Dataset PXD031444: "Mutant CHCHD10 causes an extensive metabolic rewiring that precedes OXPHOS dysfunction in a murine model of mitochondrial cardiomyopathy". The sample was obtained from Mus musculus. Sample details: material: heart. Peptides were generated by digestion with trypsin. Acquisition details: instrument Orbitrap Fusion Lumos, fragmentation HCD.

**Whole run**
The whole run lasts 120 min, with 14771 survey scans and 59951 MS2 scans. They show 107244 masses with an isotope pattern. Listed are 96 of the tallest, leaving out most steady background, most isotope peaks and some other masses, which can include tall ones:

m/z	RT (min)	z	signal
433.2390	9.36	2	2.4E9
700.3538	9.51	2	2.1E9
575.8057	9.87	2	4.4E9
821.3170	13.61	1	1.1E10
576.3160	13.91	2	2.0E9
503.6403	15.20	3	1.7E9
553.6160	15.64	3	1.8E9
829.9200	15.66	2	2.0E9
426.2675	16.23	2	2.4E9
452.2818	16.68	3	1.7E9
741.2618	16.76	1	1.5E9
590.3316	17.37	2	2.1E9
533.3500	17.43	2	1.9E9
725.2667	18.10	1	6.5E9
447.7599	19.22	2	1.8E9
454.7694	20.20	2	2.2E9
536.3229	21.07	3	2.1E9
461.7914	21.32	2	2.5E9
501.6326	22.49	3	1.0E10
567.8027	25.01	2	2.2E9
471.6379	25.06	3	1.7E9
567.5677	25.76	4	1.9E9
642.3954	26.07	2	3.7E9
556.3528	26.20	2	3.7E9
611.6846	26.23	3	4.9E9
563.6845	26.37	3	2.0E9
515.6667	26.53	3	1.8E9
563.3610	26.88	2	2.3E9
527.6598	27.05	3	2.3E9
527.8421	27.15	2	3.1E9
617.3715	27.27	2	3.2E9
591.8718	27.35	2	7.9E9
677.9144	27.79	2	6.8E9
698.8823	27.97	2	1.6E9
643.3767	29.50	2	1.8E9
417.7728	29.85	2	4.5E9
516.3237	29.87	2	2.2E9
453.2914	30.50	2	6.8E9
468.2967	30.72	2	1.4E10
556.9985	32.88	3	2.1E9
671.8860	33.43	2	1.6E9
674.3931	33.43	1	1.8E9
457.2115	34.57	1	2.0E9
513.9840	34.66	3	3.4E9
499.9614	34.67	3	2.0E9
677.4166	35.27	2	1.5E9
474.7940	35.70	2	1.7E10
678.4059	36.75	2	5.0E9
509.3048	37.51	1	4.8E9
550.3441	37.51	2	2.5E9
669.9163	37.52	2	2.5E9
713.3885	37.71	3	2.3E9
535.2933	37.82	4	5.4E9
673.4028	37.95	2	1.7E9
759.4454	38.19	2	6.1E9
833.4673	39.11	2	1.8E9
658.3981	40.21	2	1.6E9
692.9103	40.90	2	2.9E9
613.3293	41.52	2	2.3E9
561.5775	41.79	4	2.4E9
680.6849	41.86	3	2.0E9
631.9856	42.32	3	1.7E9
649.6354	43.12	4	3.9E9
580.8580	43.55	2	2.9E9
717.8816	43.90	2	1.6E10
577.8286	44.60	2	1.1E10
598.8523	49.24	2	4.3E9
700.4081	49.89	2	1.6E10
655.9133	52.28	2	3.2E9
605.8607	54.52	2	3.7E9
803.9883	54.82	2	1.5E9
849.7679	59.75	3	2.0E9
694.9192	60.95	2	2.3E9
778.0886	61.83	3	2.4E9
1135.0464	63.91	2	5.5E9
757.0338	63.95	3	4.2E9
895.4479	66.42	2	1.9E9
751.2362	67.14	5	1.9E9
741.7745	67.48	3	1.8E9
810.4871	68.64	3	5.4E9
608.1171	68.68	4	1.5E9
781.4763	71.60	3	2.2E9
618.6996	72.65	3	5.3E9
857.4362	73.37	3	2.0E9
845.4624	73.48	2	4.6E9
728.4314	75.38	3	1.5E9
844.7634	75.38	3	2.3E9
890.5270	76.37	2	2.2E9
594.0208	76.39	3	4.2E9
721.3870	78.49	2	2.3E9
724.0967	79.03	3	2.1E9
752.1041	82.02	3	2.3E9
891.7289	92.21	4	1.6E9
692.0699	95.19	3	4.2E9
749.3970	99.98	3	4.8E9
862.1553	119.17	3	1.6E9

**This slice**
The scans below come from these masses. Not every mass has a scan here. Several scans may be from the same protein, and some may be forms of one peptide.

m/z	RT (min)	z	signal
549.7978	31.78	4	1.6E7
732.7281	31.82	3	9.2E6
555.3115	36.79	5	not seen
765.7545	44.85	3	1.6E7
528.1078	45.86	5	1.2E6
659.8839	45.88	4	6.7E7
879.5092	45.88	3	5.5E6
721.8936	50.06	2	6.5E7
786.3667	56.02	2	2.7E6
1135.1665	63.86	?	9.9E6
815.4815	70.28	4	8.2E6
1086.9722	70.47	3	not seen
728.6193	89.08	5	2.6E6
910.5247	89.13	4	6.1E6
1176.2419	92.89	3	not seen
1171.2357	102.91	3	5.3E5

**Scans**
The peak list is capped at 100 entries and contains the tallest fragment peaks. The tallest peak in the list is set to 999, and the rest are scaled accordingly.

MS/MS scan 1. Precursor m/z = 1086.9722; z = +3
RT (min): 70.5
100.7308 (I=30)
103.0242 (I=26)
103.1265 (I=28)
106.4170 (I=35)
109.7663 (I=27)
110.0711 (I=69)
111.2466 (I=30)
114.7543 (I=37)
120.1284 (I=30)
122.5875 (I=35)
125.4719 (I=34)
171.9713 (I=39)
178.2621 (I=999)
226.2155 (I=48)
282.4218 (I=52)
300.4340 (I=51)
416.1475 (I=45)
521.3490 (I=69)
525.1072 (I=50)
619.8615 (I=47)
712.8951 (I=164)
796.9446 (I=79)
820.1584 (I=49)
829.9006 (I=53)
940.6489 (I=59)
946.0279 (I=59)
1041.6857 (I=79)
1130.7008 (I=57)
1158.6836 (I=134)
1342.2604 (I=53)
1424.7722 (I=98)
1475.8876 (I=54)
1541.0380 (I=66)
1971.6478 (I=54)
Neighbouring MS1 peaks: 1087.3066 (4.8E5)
Matched peaks:
mz,ion
940.6489,y3 +GK[+304.2071]K[+304.2071]
1041.6857,y4 +T
521.3490,y4^2
1158.6836,b8
1424.7722,b10 +HE
712.8951,b10^2
796.9446,b12^2 +PA
946.0279,b15^2 +IQG
110.0711,immonium H
Plausible peptides: {"[+304.2071]-RLEAELAAHEPAIQGVLDTGK[+304.2071]K[+304.2071]": 0.90}
From: Spectrin alpha chain, non-erythrocytic 1 (Sptan1, P16546)

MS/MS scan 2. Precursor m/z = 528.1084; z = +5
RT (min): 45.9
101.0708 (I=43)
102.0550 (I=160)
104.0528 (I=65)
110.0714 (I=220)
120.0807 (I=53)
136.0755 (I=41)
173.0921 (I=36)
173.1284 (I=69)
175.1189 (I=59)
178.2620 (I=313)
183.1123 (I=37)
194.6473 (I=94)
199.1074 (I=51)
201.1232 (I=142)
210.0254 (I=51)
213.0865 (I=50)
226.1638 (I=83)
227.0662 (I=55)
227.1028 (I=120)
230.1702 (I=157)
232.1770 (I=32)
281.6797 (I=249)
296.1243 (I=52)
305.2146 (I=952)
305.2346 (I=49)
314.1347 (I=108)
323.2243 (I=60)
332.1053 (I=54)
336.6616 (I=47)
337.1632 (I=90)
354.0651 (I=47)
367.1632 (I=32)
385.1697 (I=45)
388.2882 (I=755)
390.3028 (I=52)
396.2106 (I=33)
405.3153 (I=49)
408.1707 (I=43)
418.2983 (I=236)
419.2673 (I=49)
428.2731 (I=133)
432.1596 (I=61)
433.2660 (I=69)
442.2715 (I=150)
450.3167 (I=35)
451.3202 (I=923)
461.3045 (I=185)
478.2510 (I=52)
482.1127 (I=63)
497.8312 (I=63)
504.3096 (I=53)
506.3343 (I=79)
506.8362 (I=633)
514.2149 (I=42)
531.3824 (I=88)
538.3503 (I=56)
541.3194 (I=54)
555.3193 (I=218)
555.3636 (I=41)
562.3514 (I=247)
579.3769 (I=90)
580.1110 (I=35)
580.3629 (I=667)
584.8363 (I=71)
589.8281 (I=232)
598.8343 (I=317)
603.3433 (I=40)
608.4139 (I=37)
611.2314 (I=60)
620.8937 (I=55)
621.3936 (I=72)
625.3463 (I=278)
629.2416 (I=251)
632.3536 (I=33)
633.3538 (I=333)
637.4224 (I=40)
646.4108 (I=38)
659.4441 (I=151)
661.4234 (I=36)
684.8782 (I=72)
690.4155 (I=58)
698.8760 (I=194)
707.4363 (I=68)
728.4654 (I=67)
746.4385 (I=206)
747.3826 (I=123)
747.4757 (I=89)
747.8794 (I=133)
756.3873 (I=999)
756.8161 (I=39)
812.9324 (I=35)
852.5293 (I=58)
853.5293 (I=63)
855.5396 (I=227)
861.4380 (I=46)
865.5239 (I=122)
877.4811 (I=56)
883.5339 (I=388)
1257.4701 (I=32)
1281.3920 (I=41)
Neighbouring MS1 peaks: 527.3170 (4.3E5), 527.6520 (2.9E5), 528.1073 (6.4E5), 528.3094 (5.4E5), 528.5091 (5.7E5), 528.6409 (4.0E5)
Matched peaks:
mz,ion
451.3202,y1 +K[+304.2071]
226.1638,y1^2
580.3629,y2 +E
506.8362,y3^2 +K[+304.2071]
620.8937,y5^2 +DL
418.2983,b1 +[+304.2071]-L
531.3824,b2 +I
659.4441,b3 +Q
883.5339,b5 +SH
442.2715,b5^2
555.3193,b7^2 +PE
598.8343,b8^2 +S
698.8760,b10^2 +AE
756.3873,b11^2 +D
812.9324,b12^2 +L
562.3514,y2-H2O
281.6797,y2-H2O^2
497.8312,y3-H2O^2
728.4654,b4-H2O
865.5239,b5-H2O
433.2660,b5-H2O^2
589.8281,b8-H2O^2
625.3463,b9-H2O^2
747.3826,b11-H2O^2
747.8794,b11-NH3^2
390.3028,a1
855.5396,a5
199.1074,int PE-CO
227.1028,int PE
296.1243,int PES-H2O
314.1347,int PES
385.1697,int PESA
514.2149,int PESAE
629.2416,int PESAED
661.4234,int DLK[+304.2071]
101.0708,immonium Q
102.0550,immonium E
110.0714,immonium H
305.2146,whole tag
621.3936,y5^2 M+1
Plausible peptides: {"[+304.2071]-LIQSHPESAEDLK[+304.2071]EK[+304.2071]": 0.99}
From: Spectrin alpha chain, non-erythrocytic 1 (Sptan1, P16546)

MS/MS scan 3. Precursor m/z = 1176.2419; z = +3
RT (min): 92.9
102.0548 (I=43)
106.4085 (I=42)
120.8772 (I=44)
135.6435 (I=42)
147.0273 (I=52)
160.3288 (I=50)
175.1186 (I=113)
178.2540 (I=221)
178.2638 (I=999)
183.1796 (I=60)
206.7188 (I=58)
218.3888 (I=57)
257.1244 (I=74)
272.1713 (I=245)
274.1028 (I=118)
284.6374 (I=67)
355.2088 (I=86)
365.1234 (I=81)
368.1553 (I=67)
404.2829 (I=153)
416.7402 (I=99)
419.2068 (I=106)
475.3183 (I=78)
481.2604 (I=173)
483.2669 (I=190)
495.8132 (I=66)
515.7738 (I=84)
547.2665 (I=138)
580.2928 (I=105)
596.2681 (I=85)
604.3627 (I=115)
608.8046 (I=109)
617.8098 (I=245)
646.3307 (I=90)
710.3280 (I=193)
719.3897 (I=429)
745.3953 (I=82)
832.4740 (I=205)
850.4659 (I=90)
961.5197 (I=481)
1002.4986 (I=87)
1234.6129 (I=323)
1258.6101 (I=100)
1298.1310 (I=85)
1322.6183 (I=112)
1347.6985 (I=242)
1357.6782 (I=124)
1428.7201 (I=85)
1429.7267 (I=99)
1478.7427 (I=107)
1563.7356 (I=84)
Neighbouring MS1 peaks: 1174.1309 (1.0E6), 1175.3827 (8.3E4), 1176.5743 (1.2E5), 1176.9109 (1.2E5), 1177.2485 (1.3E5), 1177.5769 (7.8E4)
Matched peaks:
mz,ion
175.1186,y1 +R
272.1713,y2 +P
419.2068,y3 +M[+15.9949]
547.2665,y5 +GA
710.3280,y6 +Y
1322.6183,y11
404.2829,b1 +[+304.2071]-V
475.3183,b2 +A
604.3627,b3 +E
719.3897,b4 +D
832.4740,b5 +L
961.5197,b6 +E
1234.6129,b9 +SEG
1347.6985,b10 +L
1478.7427,b11 +M
355.2088,y3-CH4SO
483.2669,y5-CH4SO
646.3307,y6-CH4SO
745.3953,y7-CH4SO
1002.4986,y9-CH4SO
1258.6101,y11-CH4SO
1357.6782,y12-CH4SO
1428.7201,y13-CH4SO
257.1244,int QQ
274.1028,int SEG
102.0548,immonium E
1429.7267,y13-CH4SO M+1
Plausible peptides: {"[+304.2071]-VAEDLESEGLMAEEVQAVQQQEVYGAM[+15.9949]PR": 0.99}
From: Spectrin alpha chain, non-erythrocytic 1 (Sptan1, P16546)

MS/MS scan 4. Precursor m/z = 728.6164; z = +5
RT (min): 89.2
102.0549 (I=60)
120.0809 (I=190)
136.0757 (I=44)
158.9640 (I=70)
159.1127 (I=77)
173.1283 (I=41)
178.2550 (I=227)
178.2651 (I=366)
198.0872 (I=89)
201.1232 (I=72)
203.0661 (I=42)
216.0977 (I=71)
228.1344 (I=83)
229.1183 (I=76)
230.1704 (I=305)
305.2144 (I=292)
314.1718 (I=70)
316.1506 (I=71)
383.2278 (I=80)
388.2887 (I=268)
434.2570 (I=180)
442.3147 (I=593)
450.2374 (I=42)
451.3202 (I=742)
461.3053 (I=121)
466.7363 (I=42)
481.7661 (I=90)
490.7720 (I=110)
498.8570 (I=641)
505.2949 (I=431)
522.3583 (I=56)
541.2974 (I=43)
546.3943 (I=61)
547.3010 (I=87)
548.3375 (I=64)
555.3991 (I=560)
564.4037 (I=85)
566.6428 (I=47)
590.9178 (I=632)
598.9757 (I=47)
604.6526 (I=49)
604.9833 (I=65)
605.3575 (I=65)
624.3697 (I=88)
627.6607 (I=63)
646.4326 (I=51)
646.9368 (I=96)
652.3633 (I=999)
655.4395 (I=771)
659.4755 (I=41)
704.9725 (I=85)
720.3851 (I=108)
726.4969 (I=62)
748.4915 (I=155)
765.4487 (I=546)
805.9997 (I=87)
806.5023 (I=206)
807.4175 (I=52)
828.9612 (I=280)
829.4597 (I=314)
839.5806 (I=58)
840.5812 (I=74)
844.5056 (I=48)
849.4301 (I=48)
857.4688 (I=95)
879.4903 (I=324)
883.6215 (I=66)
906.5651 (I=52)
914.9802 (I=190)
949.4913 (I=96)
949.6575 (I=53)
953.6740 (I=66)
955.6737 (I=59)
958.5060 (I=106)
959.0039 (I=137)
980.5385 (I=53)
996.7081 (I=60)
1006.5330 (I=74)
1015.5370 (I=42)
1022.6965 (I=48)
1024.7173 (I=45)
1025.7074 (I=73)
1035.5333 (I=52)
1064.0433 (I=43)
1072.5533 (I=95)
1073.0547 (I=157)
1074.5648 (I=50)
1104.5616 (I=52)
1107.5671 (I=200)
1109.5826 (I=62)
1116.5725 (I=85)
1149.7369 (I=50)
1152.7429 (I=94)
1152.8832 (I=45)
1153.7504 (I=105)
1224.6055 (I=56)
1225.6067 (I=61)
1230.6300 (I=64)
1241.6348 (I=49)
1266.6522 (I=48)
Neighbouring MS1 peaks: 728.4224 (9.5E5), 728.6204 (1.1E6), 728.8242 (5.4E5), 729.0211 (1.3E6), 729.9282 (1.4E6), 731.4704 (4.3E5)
Matched peaks:
mz,ion
451.3202,y1 +K[+304.2071]
883.6215,y2 +K[+304.2071]
442.3147,y2^2
996.7081,y3 +I
498.8570,y3^2
555.3991,y4^2 +L
590.9178,y5^2 +A
655.4395,y6^2 +E
704.9725,y7^2 +V
748.4915,y8^2 +S
805.9997,y9^2 +D
434.2570,b1 +[+304.2071]-E
505.2949,b2 +A
652.3633,b3 +F
765.4487,b4 +L
879.4903,b5 +N
980.5385,b6 +T
1109.5826,b7 +E
1224.6055,b8 +D
828.9612,b9^2 +K[+304.2071]
857.4688,b10^2 +G
914.9802,b11^2 +D
958.5060,b12^2 +S
1072.5533,b14^2 +LD
646.4326,y6-H2O^2
949.4913,b12-H2O^2
1006.5330,b13-NH3^2
1064.0433,b14-NH3^2
1107.5671,b15-NH3^2
624.3697,a3
173.1283,int SL-CO
198.0872,int NT-H2O
201.1232,int SL
203.0661,int DS
216.0977,int NT
228.1344,int LN
229.1183,int LD
314.1718,int EAL
316.1506,int DSL
546.3943,int IK[+304.2071]
548.3375,int DK[+304.2071]
605.3575,int DK[+304.2071]G
659.4755,int LIK[+304.2071]
720.3851,int DK[+304.2071]GD
102.0549,immonium E
120.0809,immonium F
305.2144,whole tag
829.4597,b9^2 M+1
959.0039,b12^2 M+1
1073.0547,b14^2 M+1
1225.6067,b8 M+1
Plausible peptides: {"[+304.2071]-EAFLNTEDK[+304.2071]GDSLDSVEALIK[+304.2071]K[+304.2071]": 0.99}
From: Spectrin alpha chain, non-erythrocytic 1 (Sptan1, P16546)

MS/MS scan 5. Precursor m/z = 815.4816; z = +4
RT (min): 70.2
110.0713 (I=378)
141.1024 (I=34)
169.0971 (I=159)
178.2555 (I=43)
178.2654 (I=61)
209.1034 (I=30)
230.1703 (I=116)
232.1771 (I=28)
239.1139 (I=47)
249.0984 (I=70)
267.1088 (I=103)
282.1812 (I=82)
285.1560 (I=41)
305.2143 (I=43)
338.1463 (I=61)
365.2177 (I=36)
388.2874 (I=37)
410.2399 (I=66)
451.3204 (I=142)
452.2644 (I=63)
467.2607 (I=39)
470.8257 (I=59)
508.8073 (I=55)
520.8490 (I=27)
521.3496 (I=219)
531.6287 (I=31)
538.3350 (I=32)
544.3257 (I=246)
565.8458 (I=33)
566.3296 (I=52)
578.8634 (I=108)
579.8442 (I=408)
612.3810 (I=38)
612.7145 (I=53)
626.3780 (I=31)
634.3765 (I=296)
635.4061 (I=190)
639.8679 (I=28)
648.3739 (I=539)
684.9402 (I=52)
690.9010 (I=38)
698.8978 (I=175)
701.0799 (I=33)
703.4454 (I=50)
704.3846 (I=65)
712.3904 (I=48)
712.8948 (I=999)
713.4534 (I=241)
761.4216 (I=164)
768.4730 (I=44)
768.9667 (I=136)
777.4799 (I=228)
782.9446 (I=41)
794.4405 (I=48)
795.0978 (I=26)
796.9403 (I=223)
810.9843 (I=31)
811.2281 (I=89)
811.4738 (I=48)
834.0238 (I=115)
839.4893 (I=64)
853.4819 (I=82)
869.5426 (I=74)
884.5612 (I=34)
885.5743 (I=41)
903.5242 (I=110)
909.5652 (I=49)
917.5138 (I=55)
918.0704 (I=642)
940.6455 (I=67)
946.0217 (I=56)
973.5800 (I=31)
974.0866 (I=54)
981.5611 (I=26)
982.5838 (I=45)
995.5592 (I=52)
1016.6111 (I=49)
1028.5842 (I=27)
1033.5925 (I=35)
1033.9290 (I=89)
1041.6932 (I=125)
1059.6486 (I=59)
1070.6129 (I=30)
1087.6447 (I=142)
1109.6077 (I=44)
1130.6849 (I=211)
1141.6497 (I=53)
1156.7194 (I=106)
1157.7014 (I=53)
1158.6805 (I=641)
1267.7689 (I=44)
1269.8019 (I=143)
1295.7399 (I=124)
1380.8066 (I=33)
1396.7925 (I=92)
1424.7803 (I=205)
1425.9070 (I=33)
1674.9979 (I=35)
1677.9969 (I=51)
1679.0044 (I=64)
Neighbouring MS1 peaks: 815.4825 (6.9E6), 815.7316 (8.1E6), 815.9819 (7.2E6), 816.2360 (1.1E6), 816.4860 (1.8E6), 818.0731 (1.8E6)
The same neutral mass as scan 1, at another charge and at about the same time. Recurring here: that scan's b8, b10, b10^2, b12^2, b15^2, y3, y4 and y4^2.
Matched peaks:
mz,ion
451.3204,y1 +K[+304.2071]
940.6455,y3 +GK[+304.2071]
470.8257,y3^2
1041.6932,y4 +T
521.3496,y4^2
1156.7194,y5 +D
578.8634,y5^2
1269.8019,y6 +L
635.4061,y6^2
684.9402,y7^2 +V
713.4534,y8^2 +G
777.4799,y9^2 +Q
834.0238,y10^2 +I
869.5426,y11^2 +A
918.0704,y12^2 +P
612.3810,y12^3
982.5838,y13^2 +E
701.0799,y14^3 +H
639.8679,y19^4
703.4454,b3 +[+304.2071]-RLE
903.5242,b5 +AE
452.2644,b5^2
1016.6111,b6 +L
508.8073,b6^2
1087.6447,b7 +A
544.3257,b7^2
1158.6805,b8 +A
579.8442,b8^2
1295.7399,b9 +H
648.3739,b9^2
1424.7803,b10 +E
712.8948,b10^2
761.4216,b11^2 +P
796.9403,b12^2 +A
531.6287,b12^3
853.4819,b13^2 +I
917.5138,b14^2 +Q
946.0217,b15^2 +G
995.5592,b16^2 +V
1109.6077,b18^2 +LD
768.4730,y9-H2O^2
768.9667,y9-NH3^2
973.5800,y13-H2O^2
1070.6129,b7-NH3
1141.6497,b8-NH3
704.3846,b10-NH3^2
1059.6486,a7
1130.6849,a8
1396.7925,a10
810.9843,prec-H2O^4
811.2281,prec-NH3^4
141.1024,int PA-CO
169.0971,int PA
209.1034,int AH
239.1139,int HE-CO
249.0984,int HE-H2O
267.1088,int HE
282.1812,int PAI
285.1560,int QGV
338.1463,int AHE
410.2399,int PAIQ
467.2607,int PAIQG
566.3296,int PAIQGV
110.0713,immonium H
305.2143,whole tag
612.7145,y12^3 M+1
811.4738,prec-NH3^4 M+1
974.0866,y13-H2O^2 M+1
Plausible peptides: {"[+304.2071]-RLEAELAAHEPAIQGVLDTGK[+304.2071]K[+304.2071]": 0.99}
From: Spectrin alpha chain, non-erythrocytic 1 (Sptan1, P16546)

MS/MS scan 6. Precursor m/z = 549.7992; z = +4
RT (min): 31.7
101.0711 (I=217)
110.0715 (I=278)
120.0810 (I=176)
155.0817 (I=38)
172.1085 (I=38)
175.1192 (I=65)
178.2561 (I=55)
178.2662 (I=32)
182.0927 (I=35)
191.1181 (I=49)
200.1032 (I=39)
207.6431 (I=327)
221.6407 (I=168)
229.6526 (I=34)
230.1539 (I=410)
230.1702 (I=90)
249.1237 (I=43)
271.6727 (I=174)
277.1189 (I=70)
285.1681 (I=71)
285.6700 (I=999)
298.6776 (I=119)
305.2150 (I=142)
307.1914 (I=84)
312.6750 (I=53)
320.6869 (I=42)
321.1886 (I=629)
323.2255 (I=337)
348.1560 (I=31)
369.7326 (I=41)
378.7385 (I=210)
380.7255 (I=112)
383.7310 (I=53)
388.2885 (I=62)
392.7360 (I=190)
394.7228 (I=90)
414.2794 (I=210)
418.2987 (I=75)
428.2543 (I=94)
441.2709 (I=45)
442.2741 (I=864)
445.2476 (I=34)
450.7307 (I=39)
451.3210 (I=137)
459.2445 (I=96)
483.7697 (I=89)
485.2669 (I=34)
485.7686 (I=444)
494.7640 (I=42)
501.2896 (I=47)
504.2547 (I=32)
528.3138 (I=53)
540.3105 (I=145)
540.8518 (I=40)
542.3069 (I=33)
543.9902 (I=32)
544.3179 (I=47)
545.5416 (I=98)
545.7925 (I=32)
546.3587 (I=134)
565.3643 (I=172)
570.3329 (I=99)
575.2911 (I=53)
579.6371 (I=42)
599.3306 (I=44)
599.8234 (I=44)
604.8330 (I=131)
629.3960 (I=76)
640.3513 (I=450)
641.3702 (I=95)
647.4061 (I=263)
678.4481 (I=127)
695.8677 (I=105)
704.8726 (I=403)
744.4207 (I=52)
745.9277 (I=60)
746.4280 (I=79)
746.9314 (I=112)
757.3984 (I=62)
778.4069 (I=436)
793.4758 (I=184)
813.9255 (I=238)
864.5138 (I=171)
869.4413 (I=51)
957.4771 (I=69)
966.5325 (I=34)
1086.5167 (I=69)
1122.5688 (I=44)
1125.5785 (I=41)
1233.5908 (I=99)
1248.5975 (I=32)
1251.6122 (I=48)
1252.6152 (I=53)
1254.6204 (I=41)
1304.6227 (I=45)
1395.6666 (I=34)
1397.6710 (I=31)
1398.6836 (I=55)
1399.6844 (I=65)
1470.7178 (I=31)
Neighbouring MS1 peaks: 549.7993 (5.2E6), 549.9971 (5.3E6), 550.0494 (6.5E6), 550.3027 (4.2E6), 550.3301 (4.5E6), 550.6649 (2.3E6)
Matched peaks: no ion series assigned
Plausible peptides: no confident match

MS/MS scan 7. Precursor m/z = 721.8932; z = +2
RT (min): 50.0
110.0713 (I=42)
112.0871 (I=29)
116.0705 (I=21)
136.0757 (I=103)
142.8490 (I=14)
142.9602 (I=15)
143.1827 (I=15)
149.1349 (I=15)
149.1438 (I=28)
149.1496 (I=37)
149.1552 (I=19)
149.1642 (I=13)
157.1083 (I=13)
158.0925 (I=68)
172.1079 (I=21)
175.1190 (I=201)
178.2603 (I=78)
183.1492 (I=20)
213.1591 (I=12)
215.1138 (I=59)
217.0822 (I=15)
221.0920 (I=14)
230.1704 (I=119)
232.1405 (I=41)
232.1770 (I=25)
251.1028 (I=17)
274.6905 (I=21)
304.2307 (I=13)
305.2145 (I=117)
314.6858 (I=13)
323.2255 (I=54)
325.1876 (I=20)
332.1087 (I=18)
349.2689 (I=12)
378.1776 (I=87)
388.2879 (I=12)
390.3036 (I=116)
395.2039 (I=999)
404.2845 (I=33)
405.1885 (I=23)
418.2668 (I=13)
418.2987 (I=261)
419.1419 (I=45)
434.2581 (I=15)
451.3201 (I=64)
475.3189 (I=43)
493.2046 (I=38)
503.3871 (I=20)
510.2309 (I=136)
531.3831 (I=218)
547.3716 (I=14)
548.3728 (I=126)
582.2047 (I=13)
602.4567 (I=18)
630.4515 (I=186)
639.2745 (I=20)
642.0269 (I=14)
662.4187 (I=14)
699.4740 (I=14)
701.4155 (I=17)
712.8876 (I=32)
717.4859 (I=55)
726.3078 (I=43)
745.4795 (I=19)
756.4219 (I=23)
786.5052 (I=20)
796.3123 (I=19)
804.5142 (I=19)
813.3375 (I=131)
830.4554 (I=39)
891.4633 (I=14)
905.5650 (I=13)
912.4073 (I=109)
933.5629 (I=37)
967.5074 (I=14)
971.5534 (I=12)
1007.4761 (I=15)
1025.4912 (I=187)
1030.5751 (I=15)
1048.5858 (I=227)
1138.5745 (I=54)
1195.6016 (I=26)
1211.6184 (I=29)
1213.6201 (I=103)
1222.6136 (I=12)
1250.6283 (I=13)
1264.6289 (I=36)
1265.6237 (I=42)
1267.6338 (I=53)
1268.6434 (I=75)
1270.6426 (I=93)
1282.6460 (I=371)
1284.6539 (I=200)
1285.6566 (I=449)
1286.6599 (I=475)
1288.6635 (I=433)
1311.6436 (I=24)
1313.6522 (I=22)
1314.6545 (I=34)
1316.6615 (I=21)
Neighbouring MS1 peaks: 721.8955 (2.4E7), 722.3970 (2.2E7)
Matched peaks:
mz,ion
175.1190,y1 +R
232.1405,y2 +G
395.2039,y3 +Y
510.2309,y4 +D
639.2745,y5 +E
726.3078,y6 +S
813.3375,y7 +S
912.4073,y8 +V
1025.4912,y9 +L
418.2987,b1 +[+304.2071]-L
531.3831,b2 +L
630.4515,b3 +V
717.4859,b4 +S
804.5142,b5 +S
933.5629,b6 +E
1048.5858,b7 +D
157.1083,y1-H2O
158.0925,y1-NH3
215.1138,y2-NH3
378.1776,y3-NH3
493.2046,y4-NH3
796.3123,y7-NH3
1007.4761,y9-H2O
699.4740,b4-H2O
786.5052,b5-H2O
1030.5751,b7-H2O
390.3036,a1
503.3871,a2
602.4567,a3
905.5650,a6
712.8876,prec-H2O^2
213.1591,int LV
217.0822,int SE
221.0920,int YG
332.1087,int SED
419.1419,int SSED
112.0871,immonium R-NH3
136.0757,immonium Y
305.2145,whole tag
Plausible peptides: {"[+304.2071]-LLVSSEDYGR": 0.99}
From: Spectrin alpha chain, non-erythrocytic 1 (Sptan1, P16546)

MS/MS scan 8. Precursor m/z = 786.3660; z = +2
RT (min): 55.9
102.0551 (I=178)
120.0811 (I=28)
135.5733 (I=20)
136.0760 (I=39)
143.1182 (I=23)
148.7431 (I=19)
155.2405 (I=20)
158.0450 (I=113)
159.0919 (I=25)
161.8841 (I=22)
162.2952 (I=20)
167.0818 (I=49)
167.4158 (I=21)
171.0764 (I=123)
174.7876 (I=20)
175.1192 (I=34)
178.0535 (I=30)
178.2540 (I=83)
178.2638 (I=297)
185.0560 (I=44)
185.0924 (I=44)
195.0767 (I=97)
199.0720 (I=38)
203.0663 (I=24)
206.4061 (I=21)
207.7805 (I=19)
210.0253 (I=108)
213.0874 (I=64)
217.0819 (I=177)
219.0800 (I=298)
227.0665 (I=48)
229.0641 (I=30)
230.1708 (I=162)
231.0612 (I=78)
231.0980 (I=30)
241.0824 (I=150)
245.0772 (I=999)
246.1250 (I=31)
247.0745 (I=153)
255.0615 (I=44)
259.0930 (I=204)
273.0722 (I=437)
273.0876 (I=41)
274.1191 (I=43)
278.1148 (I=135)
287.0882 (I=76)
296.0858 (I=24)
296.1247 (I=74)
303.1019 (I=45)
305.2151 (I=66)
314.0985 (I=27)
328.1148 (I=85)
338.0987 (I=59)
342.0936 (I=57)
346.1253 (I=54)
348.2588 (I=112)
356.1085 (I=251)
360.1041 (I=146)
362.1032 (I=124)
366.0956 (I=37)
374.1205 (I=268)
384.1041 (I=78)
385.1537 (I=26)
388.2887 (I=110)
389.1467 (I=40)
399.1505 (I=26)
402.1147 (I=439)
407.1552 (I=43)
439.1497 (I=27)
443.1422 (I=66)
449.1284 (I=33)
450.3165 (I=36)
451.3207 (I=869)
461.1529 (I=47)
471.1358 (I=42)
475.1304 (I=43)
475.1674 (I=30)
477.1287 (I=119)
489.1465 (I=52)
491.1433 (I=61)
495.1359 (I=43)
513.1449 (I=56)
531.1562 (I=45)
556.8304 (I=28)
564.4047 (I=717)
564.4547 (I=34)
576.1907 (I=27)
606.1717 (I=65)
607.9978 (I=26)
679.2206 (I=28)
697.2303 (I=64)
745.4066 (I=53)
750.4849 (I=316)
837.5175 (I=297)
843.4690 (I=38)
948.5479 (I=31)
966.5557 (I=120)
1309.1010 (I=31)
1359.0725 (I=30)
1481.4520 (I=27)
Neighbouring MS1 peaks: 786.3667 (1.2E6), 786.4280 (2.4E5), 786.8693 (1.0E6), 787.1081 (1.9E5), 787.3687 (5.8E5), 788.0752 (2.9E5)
Matched peaks:
mz,ion
451.3207,y1 +K[+304.2071]
564.4047,y2 +I
750.4849,y3 +W
837.5175,y4 +S
966.5557,y5 +E
247.0745,b2 +DM
362.1032,b3 +D
477.1287,b4 +D
606.1717,b5 +E
948.5479,y5-H2O
229.0641,b2-H2O
219.0800,a2
328.1148,int EES-H2O
342.0936,int DDE-H2O
346.1253,int EES
356.1085,int DEE-H2O
360.1041,int DDE
374.1205,int DEE
461.1529,int DEES
489.1465,int DDEE
491.1433,int MDDE
102.0551,immonium E
159.0919,immonium W
305.2151,whole tag
Plausible peptides: {"DMDDEESWIK[+304.2071]": 0.99}
From: Spectrin alpha chain, non-erythrocytic 1 (Sptan1, P16546)

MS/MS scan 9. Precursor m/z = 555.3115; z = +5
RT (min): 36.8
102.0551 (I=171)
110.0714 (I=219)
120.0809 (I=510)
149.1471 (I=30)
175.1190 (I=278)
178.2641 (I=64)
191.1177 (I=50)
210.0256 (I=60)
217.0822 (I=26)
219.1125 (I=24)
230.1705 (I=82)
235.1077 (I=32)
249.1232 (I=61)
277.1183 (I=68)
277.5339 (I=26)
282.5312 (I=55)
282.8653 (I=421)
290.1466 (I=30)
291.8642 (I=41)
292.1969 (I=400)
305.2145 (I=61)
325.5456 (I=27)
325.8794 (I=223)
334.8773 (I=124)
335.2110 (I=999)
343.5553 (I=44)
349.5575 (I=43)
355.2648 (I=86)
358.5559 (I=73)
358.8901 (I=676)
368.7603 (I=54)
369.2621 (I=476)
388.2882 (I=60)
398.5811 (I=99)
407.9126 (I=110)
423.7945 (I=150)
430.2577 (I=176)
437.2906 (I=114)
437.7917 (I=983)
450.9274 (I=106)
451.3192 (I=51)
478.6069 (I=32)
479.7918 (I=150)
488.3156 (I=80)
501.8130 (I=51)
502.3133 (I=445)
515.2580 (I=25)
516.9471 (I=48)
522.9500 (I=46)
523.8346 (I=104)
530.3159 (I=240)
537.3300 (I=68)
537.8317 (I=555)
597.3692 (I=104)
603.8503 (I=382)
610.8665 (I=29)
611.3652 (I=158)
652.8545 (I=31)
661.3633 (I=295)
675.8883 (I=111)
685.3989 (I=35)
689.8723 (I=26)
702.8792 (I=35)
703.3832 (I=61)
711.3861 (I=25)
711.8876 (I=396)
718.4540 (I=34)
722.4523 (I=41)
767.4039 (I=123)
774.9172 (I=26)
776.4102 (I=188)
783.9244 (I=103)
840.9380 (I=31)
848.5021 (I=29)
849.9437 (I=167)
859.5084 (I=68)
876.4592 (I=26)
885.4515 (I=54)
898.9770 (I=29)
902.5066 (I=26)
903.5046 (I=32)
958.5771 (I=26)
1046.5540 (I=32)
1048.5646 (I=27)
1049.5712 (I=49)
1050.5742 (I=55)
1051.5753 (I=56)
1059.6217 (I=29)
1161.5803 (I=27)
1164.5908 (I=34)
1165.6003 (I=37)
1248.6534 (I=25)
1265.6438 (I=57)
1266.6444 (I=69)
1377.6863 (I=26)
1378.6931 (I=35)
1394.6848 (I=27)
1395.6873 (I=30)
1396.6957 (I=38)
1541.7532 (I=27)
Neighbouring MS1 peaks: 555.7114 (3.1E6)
Matched peaks:
mz,ion
175.1190,y1 +R
290.1466,y2 +D
722.4523,y3 +K[+304.2071]
859.5084,y4 +H
430.2577,y4^2
958.5771,y5 +V
479.7918,y5^2
1059.6217,y6 +T
530.3159,y6^2
603.8503,y7^2 +F
661.3633,y8^2 +D
711.8876,y9^2 +T
776.4102,y10^2 +E
849.9437,y11^2 +F
369.2621,b1^2 +[+304.2071]-K[+304.2071]
437.7917,b2^2 +H
292.1969,b2^3
502.3133,b3^2 +E
335.2110,b3^3
537.8317,b4^2 +A
358.8901,b4^3
611.3652,b5^2 +F
407.9126,b5^3
675.8883,b6^2 +E
450.9274,b6^3
783.9244,b8^2 +TD
522.9500,b8^3
652.8545,y8-NH3^2
702.8792,y9-H2O^2
767.4039,y10-H2O^2
840.9380,y11-H2O^2
876.4592,y12-H2O^2
774.9172,b8-H2O^2
898.9770,b10-H2O^2
191.1177,int AF-CO
217.0822,int TD
219.1125,int AF
249.1232,int FT
277.1183,int FE
685.3989,int HK[+304.2071]D
102.0551,immonium E
110.0714,immonium H
120.0809,immonium F
305.2145,whole tag
Plausible peptides: {"[+304.2071]-K[+304.2071]HEAFETDFTVHK[+304.2071]DR": 0.99}
From: Spectrin alpha chain, non-erythrocytic 1 (Sptan1, P16546)

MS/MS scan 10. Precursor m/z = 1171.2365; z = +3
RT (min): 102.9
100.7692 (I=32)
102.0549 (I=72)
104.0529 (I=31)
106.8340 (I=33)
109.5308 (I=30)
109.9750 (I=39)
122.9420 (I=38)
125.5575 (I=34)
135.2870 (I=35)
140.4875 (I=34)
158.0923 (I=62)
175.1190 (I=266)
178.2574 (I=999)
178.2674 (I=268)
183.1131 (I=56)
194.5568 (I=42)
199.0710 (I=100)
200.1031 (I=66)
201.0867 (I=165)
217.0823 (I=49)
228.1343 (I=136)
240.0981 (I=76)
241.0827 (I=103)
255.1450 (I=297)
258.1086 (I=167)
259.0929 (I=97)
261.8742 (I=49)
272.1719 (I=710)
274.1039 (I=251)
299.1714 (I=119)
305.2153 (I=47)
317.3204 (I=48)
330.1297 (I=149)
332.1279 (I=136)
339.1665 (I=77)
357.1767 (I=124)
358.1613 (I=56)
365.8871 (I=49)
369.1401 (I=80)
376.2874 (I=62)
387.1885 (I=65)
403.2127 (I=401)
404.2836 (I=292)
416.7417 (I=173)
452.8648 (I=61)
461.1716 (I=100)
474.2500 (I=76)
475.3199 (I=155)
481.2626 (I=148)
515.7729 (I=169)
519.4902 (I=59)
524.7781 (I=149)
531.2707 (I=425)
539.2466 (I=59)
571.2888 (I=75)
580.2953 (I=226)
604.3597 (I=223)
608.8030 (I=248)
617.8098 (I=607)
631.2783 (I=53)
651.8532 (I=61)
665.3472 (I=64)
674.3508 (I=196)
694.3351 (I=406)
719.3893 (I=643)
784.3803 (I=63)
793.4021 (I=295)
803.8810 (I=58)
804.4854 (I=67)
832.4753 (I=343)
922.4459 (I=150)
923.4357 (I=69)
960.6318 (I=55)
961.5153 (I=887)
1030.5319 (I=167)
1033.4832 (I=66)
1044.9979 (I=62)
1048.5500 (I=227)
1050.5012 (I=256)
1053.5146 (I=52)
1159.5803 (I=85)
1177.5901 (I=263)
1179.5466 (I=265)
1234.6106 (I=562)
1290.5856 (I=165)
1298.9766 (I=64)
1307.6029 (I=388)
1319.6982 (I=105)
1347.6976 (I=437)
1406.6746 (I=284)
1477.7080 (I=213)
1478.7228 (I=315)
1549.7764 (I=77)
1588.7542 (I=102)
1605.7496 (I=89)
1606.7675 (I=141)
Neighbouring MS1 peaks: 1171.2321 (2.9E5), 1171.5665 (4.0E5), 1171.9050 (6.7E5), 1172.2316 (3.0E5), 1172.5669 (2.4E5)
Against scan 3, the neutral mass is about 15.02 Da lighter. The peaks in common include scan 3's b3, b4, b5, b6, b9, b10, y1 and y2. Moved by the same mass: that scan's y11 to 1307.6029.
Matched peaks:
mz,ion
175.1190,y1 +R
272.1719,y2 +P
403.2127,y3 +M
474.2500,y4 +A
531.2707,y5 +G
694.3351,y6 +Y
793.4021,y7 +V
922.4459,y8 +E
1050.5012,y9 +Q
1179.5466,y10 +Q[+0.9840]
1307.6029,y11 +Q
1406.6746,y12 +V
1477.7080,y13 +A
404.2836,b1 +[+304.2071]-V
475.3199,b2 +A
604.3597,b3 +E
719.3893,b4 +D
832.4753,b5 +L
961.5153,b6 +E
1048.5500,b7 +S
1177.5901,b8 +E
1234.6106,b9 +G
1347.6976,b10 +L
1549.7764,b12 +MA
158.0923,y1-NH3
255.1450,y2-NH3
1033.4832,y9-NH3
1290.5856,y11-NH3
1588.7542,y14-NH3
1030.5319,b7-H2O
1159.5803,b8-H2O
376.2874,a1
1319.6982,a10
199.0710,int ES-H2O
200.1031,int QA
201.0867,int AE
217.0823,int ES
228.1343,int VQ
241.0827,int EE-H2O
258.1086,int QQ[+0.9840]
259.0929,int EE
274.1039,int SEG
299.1714,int VQA
330.1297,int AEE
332.1279,int MAE
339.1665,int EVQ-H2O
357.1767,int EVQ
358.1613,int EDL
387.1885,int SEGL
461.1716,int MAEE
102.0549,immonium E
104.0529,immonium M
305.2153,whole tag
1478.7228,y13 M+1
Plausible peptides: {"[+304.2071]-VAEDLESEGLMAEEVQAVQQ[+0.9840]QEVYGAMPR": 0.95}
From: Spectrin alpha chain, non-erythrocytic 1 (Sptan1, P16546)

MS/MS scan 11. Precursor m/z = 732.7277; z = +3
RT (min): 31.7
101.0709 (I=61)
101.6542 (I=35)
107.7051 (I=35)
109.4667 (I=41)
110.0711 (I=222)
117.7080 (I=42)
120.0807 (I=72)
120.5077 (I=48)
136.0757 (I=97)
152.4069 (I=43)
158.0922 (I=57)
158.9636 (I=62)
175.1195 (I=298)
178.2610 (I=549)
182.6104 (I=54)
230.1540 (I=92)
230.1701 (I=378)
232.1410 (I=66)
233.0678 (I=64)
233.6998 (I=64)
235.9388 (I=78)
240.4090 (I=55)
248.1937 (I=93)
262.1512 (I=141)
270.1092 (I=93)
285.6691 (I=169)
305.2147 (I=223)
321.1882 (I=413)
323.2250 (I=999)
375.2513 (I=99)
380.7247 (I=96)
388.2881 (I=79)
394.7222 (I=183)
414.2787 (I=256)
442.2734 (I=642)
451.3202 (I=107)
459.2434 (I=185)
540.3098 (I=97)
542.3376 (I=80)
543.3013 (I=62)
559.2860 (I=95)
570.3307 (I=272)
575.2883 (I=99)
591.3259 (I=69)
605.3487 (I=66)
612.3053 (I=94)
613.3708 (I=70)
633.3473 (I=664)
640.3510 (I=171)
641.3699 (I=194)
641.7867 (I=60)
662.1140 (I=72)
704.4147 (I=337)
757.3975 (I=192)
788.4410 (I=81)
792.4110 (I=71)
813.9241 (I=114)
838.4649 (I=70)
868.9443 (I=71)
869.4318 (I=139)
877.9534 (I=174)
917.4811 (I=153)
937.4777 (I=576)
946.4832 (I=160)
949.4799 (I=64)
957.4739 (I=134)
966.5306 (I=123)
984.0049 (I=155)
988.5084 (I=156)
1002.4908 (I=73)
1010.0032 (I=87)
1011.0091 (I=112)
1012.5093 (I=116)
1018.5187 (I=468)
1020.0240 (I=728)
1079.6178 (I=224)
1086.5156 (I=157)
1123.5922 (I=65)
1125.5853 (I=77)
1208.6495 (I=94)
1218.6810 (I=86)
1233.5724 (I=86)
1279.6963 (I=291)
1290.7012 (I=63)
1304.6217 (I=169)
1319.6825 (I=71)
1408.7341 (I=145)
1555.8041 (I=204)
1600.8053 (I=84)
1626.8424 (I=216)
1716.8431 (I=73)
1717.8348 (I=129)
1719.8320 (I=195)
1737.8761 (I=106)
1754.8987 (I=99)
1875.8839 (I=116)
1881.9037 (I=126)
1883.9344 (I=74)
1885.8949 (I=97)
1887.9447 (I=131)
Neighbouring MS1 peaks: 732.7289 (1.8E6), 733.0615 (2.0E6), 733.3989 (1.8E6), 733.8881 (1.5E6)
Matched peaks: no ion series assigned
Plausible peptides: no peptide assigned

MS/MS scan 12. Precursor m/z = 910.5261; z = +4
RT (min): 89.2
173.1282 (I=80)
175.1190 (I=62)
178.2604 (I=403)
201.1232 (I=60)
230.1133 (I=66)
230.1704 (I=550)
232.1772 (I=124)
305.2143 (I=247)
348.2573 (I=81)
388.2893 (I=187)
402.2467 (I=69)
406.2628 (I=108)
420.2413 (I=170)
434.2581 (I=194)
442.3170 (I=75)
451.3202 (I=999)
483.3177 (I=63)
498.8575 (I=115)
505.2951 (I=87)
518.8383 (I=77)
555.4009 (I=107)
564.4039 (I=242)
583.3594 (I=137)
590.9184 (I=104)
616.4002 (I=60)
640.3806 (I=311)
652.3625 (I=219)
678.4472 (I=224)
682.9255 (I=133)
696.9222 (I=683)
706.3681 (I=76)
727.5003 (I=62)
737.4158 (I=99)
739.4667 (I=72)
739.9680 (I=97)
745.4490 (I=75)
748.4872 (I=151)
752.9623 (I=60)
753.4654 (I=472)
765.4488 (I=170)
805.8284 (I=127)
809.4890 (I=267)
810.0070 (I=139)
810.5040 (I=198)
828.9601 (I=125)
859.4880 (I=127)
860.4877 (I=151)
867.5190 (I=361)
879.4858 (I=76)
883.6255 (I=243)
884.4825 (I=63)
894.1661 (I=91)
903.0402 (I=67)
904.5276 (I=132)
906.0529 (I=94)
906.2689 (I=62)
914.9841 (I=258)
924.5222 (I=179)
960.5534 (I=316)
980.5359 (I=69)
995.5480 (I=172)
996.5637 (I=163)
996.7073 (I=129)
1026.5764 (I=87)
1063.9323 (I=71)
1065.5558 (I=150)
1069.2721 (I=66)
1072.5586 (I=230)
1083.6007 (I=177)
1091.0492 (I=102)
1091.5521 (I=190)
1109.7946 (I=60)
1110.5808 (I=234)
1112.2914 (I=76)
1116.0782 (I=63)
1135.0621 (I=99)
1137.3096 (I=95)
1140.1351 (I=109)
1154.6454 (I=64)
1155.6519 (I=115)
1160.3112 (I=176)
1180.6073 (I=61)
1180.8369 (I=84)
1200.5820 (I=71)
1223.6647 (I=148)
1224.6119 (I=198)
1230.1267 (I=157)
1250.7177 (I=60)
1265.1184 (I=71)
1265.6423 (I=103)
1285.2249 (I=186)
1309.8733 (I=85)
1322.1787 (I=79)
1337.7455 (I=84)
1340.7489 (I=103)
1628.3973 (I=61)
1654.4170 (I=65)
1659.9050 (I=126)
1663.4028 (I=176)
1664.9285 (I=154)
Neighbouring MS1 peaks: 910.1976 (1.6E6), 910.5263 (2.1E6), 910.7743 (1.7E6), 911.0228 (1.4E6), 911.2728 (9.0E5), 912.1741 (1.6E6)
The same neutral mass as scan 4, at another charge and at about the same time. Recurring here: that scan's y1, y2, y2^2, y3, y3^2, y4^2, y5^2 and y8^2.
Matched peaks:
mz,ion
451.3202,y1 +K[+304.2071]
883.6255,y2 +K[+304.2071]
442.3170,y2^2
996.7073,y3 +I
498.8575,y3^2
1109.7946,y4 +L
555.4009,y4^2
1180.8369,y5 +A
590.9184,y5^2
1309.8733,y6 +E
748.4872,y8^2 +SV
906.0529,y11^2 +SLD
805.8284,y14^3 +K[+304.2071]GD
996.5637,y19^3
1069.2721,y21^3 +AF
434.2581,b1 +[+304.2071]-E
505.2951,b2 +A
652.3625,b3 +F
765.4488,b4 +L
879.4858,b5 +N
980.5359,b6 +T
1224.6119,b8 +ED
828.9601,b9^2 +K[+304.2071]
914.9841,b11^2 +GD
1072.5586,b14^2 +SLD
1116.0782,b15^2 +S
1230.1267,b17^2 +VE
1265.6423,b18^2 +A
1322.1787,b19^2 +L
739.9680,y8-NH3^2
406.2628,a1
906.2689,prec-NH3^4
305.2143,whole tag
Plausible peptides: {"[+304.2071]-EAFLNTEDK[+304.2071]GDSLDSVEALIK[+304.2071]K[+304.2071]": 0.99}
From: Spectrin alpha chain, non-erythrocytic 1 (Sptan1, P16546)

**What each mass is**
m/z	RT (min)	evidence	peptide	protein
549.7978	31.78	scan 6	no label	-
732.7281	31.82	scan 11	no label	-
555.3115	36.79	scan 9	[+304.2071]-K[+304.2071]HEAFETDFTVHK[+304.2071]DR	Sptan1
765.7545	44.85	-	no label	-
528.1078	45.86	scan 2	[+304.2071]-LIQSHPESAEDLK[+304.2071]EK[+304.2071]	Sptan1
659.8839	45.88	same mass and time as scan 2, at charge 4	[+304.2071]-LIQSHPESAEDLK[+304.2071]EK[+304.2071]	Sptan1
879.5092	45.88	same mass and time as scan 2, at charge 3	[+304.2071]-LIQSHPESAEDLK[+304.2071]EK[+304.2071]	Sptan1
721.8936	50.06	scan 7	[+304.2071]-LLVSSEDYGR	Sptan1
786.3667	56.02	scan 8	DMDDEESWIK[+304.2071]	Sptan1
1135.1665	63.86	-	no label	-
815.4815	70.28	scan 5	[+304.2071]-RLEAELAAHEPAIQGVLDTGK[+304.2071]K[+304.2071]	Sptan1
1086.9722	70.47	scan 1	[+304.2071]-RLEAELAAHEPAIQGVLDTGK[+304.2071]K[+304.2071]	Sptan1
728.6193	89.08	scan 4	[+304.2071]-EAFLNTEDK[+304.2071]GDSLDSVEALIK[+304.2071]K[+304.2071]	Sptan1
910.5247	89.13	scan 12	[+304.2071]-EAFLNTEDK[+304.2071]GDSLDSVEALIK[+304.2071]K[+304.2071]	Sptan1
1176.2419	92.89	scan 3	[+304.2071]-VAEDLESEGLMAEEVQAVQQQEVYGAM[+15.9949]PR	Sptan1
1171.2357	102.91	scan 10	[+304.2071]-VAEDLESEGLMAEEVQAVQQ[+0.9840]QEVYGAMPR	Sptan1

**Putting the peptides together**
- Scans 1, 2, 3, 4, 5, 7, 8, 9, 10 and 12: 7 peptides of Spectrin alpha chain, non-erythrocytic 1 (Sptan1, P16546). These scans cover residues 1153-1181, 1299-1313, 1465-1486, 1772-1781, 1785-1794, 1808-1829 and 1911-1925 of its 2472 residues.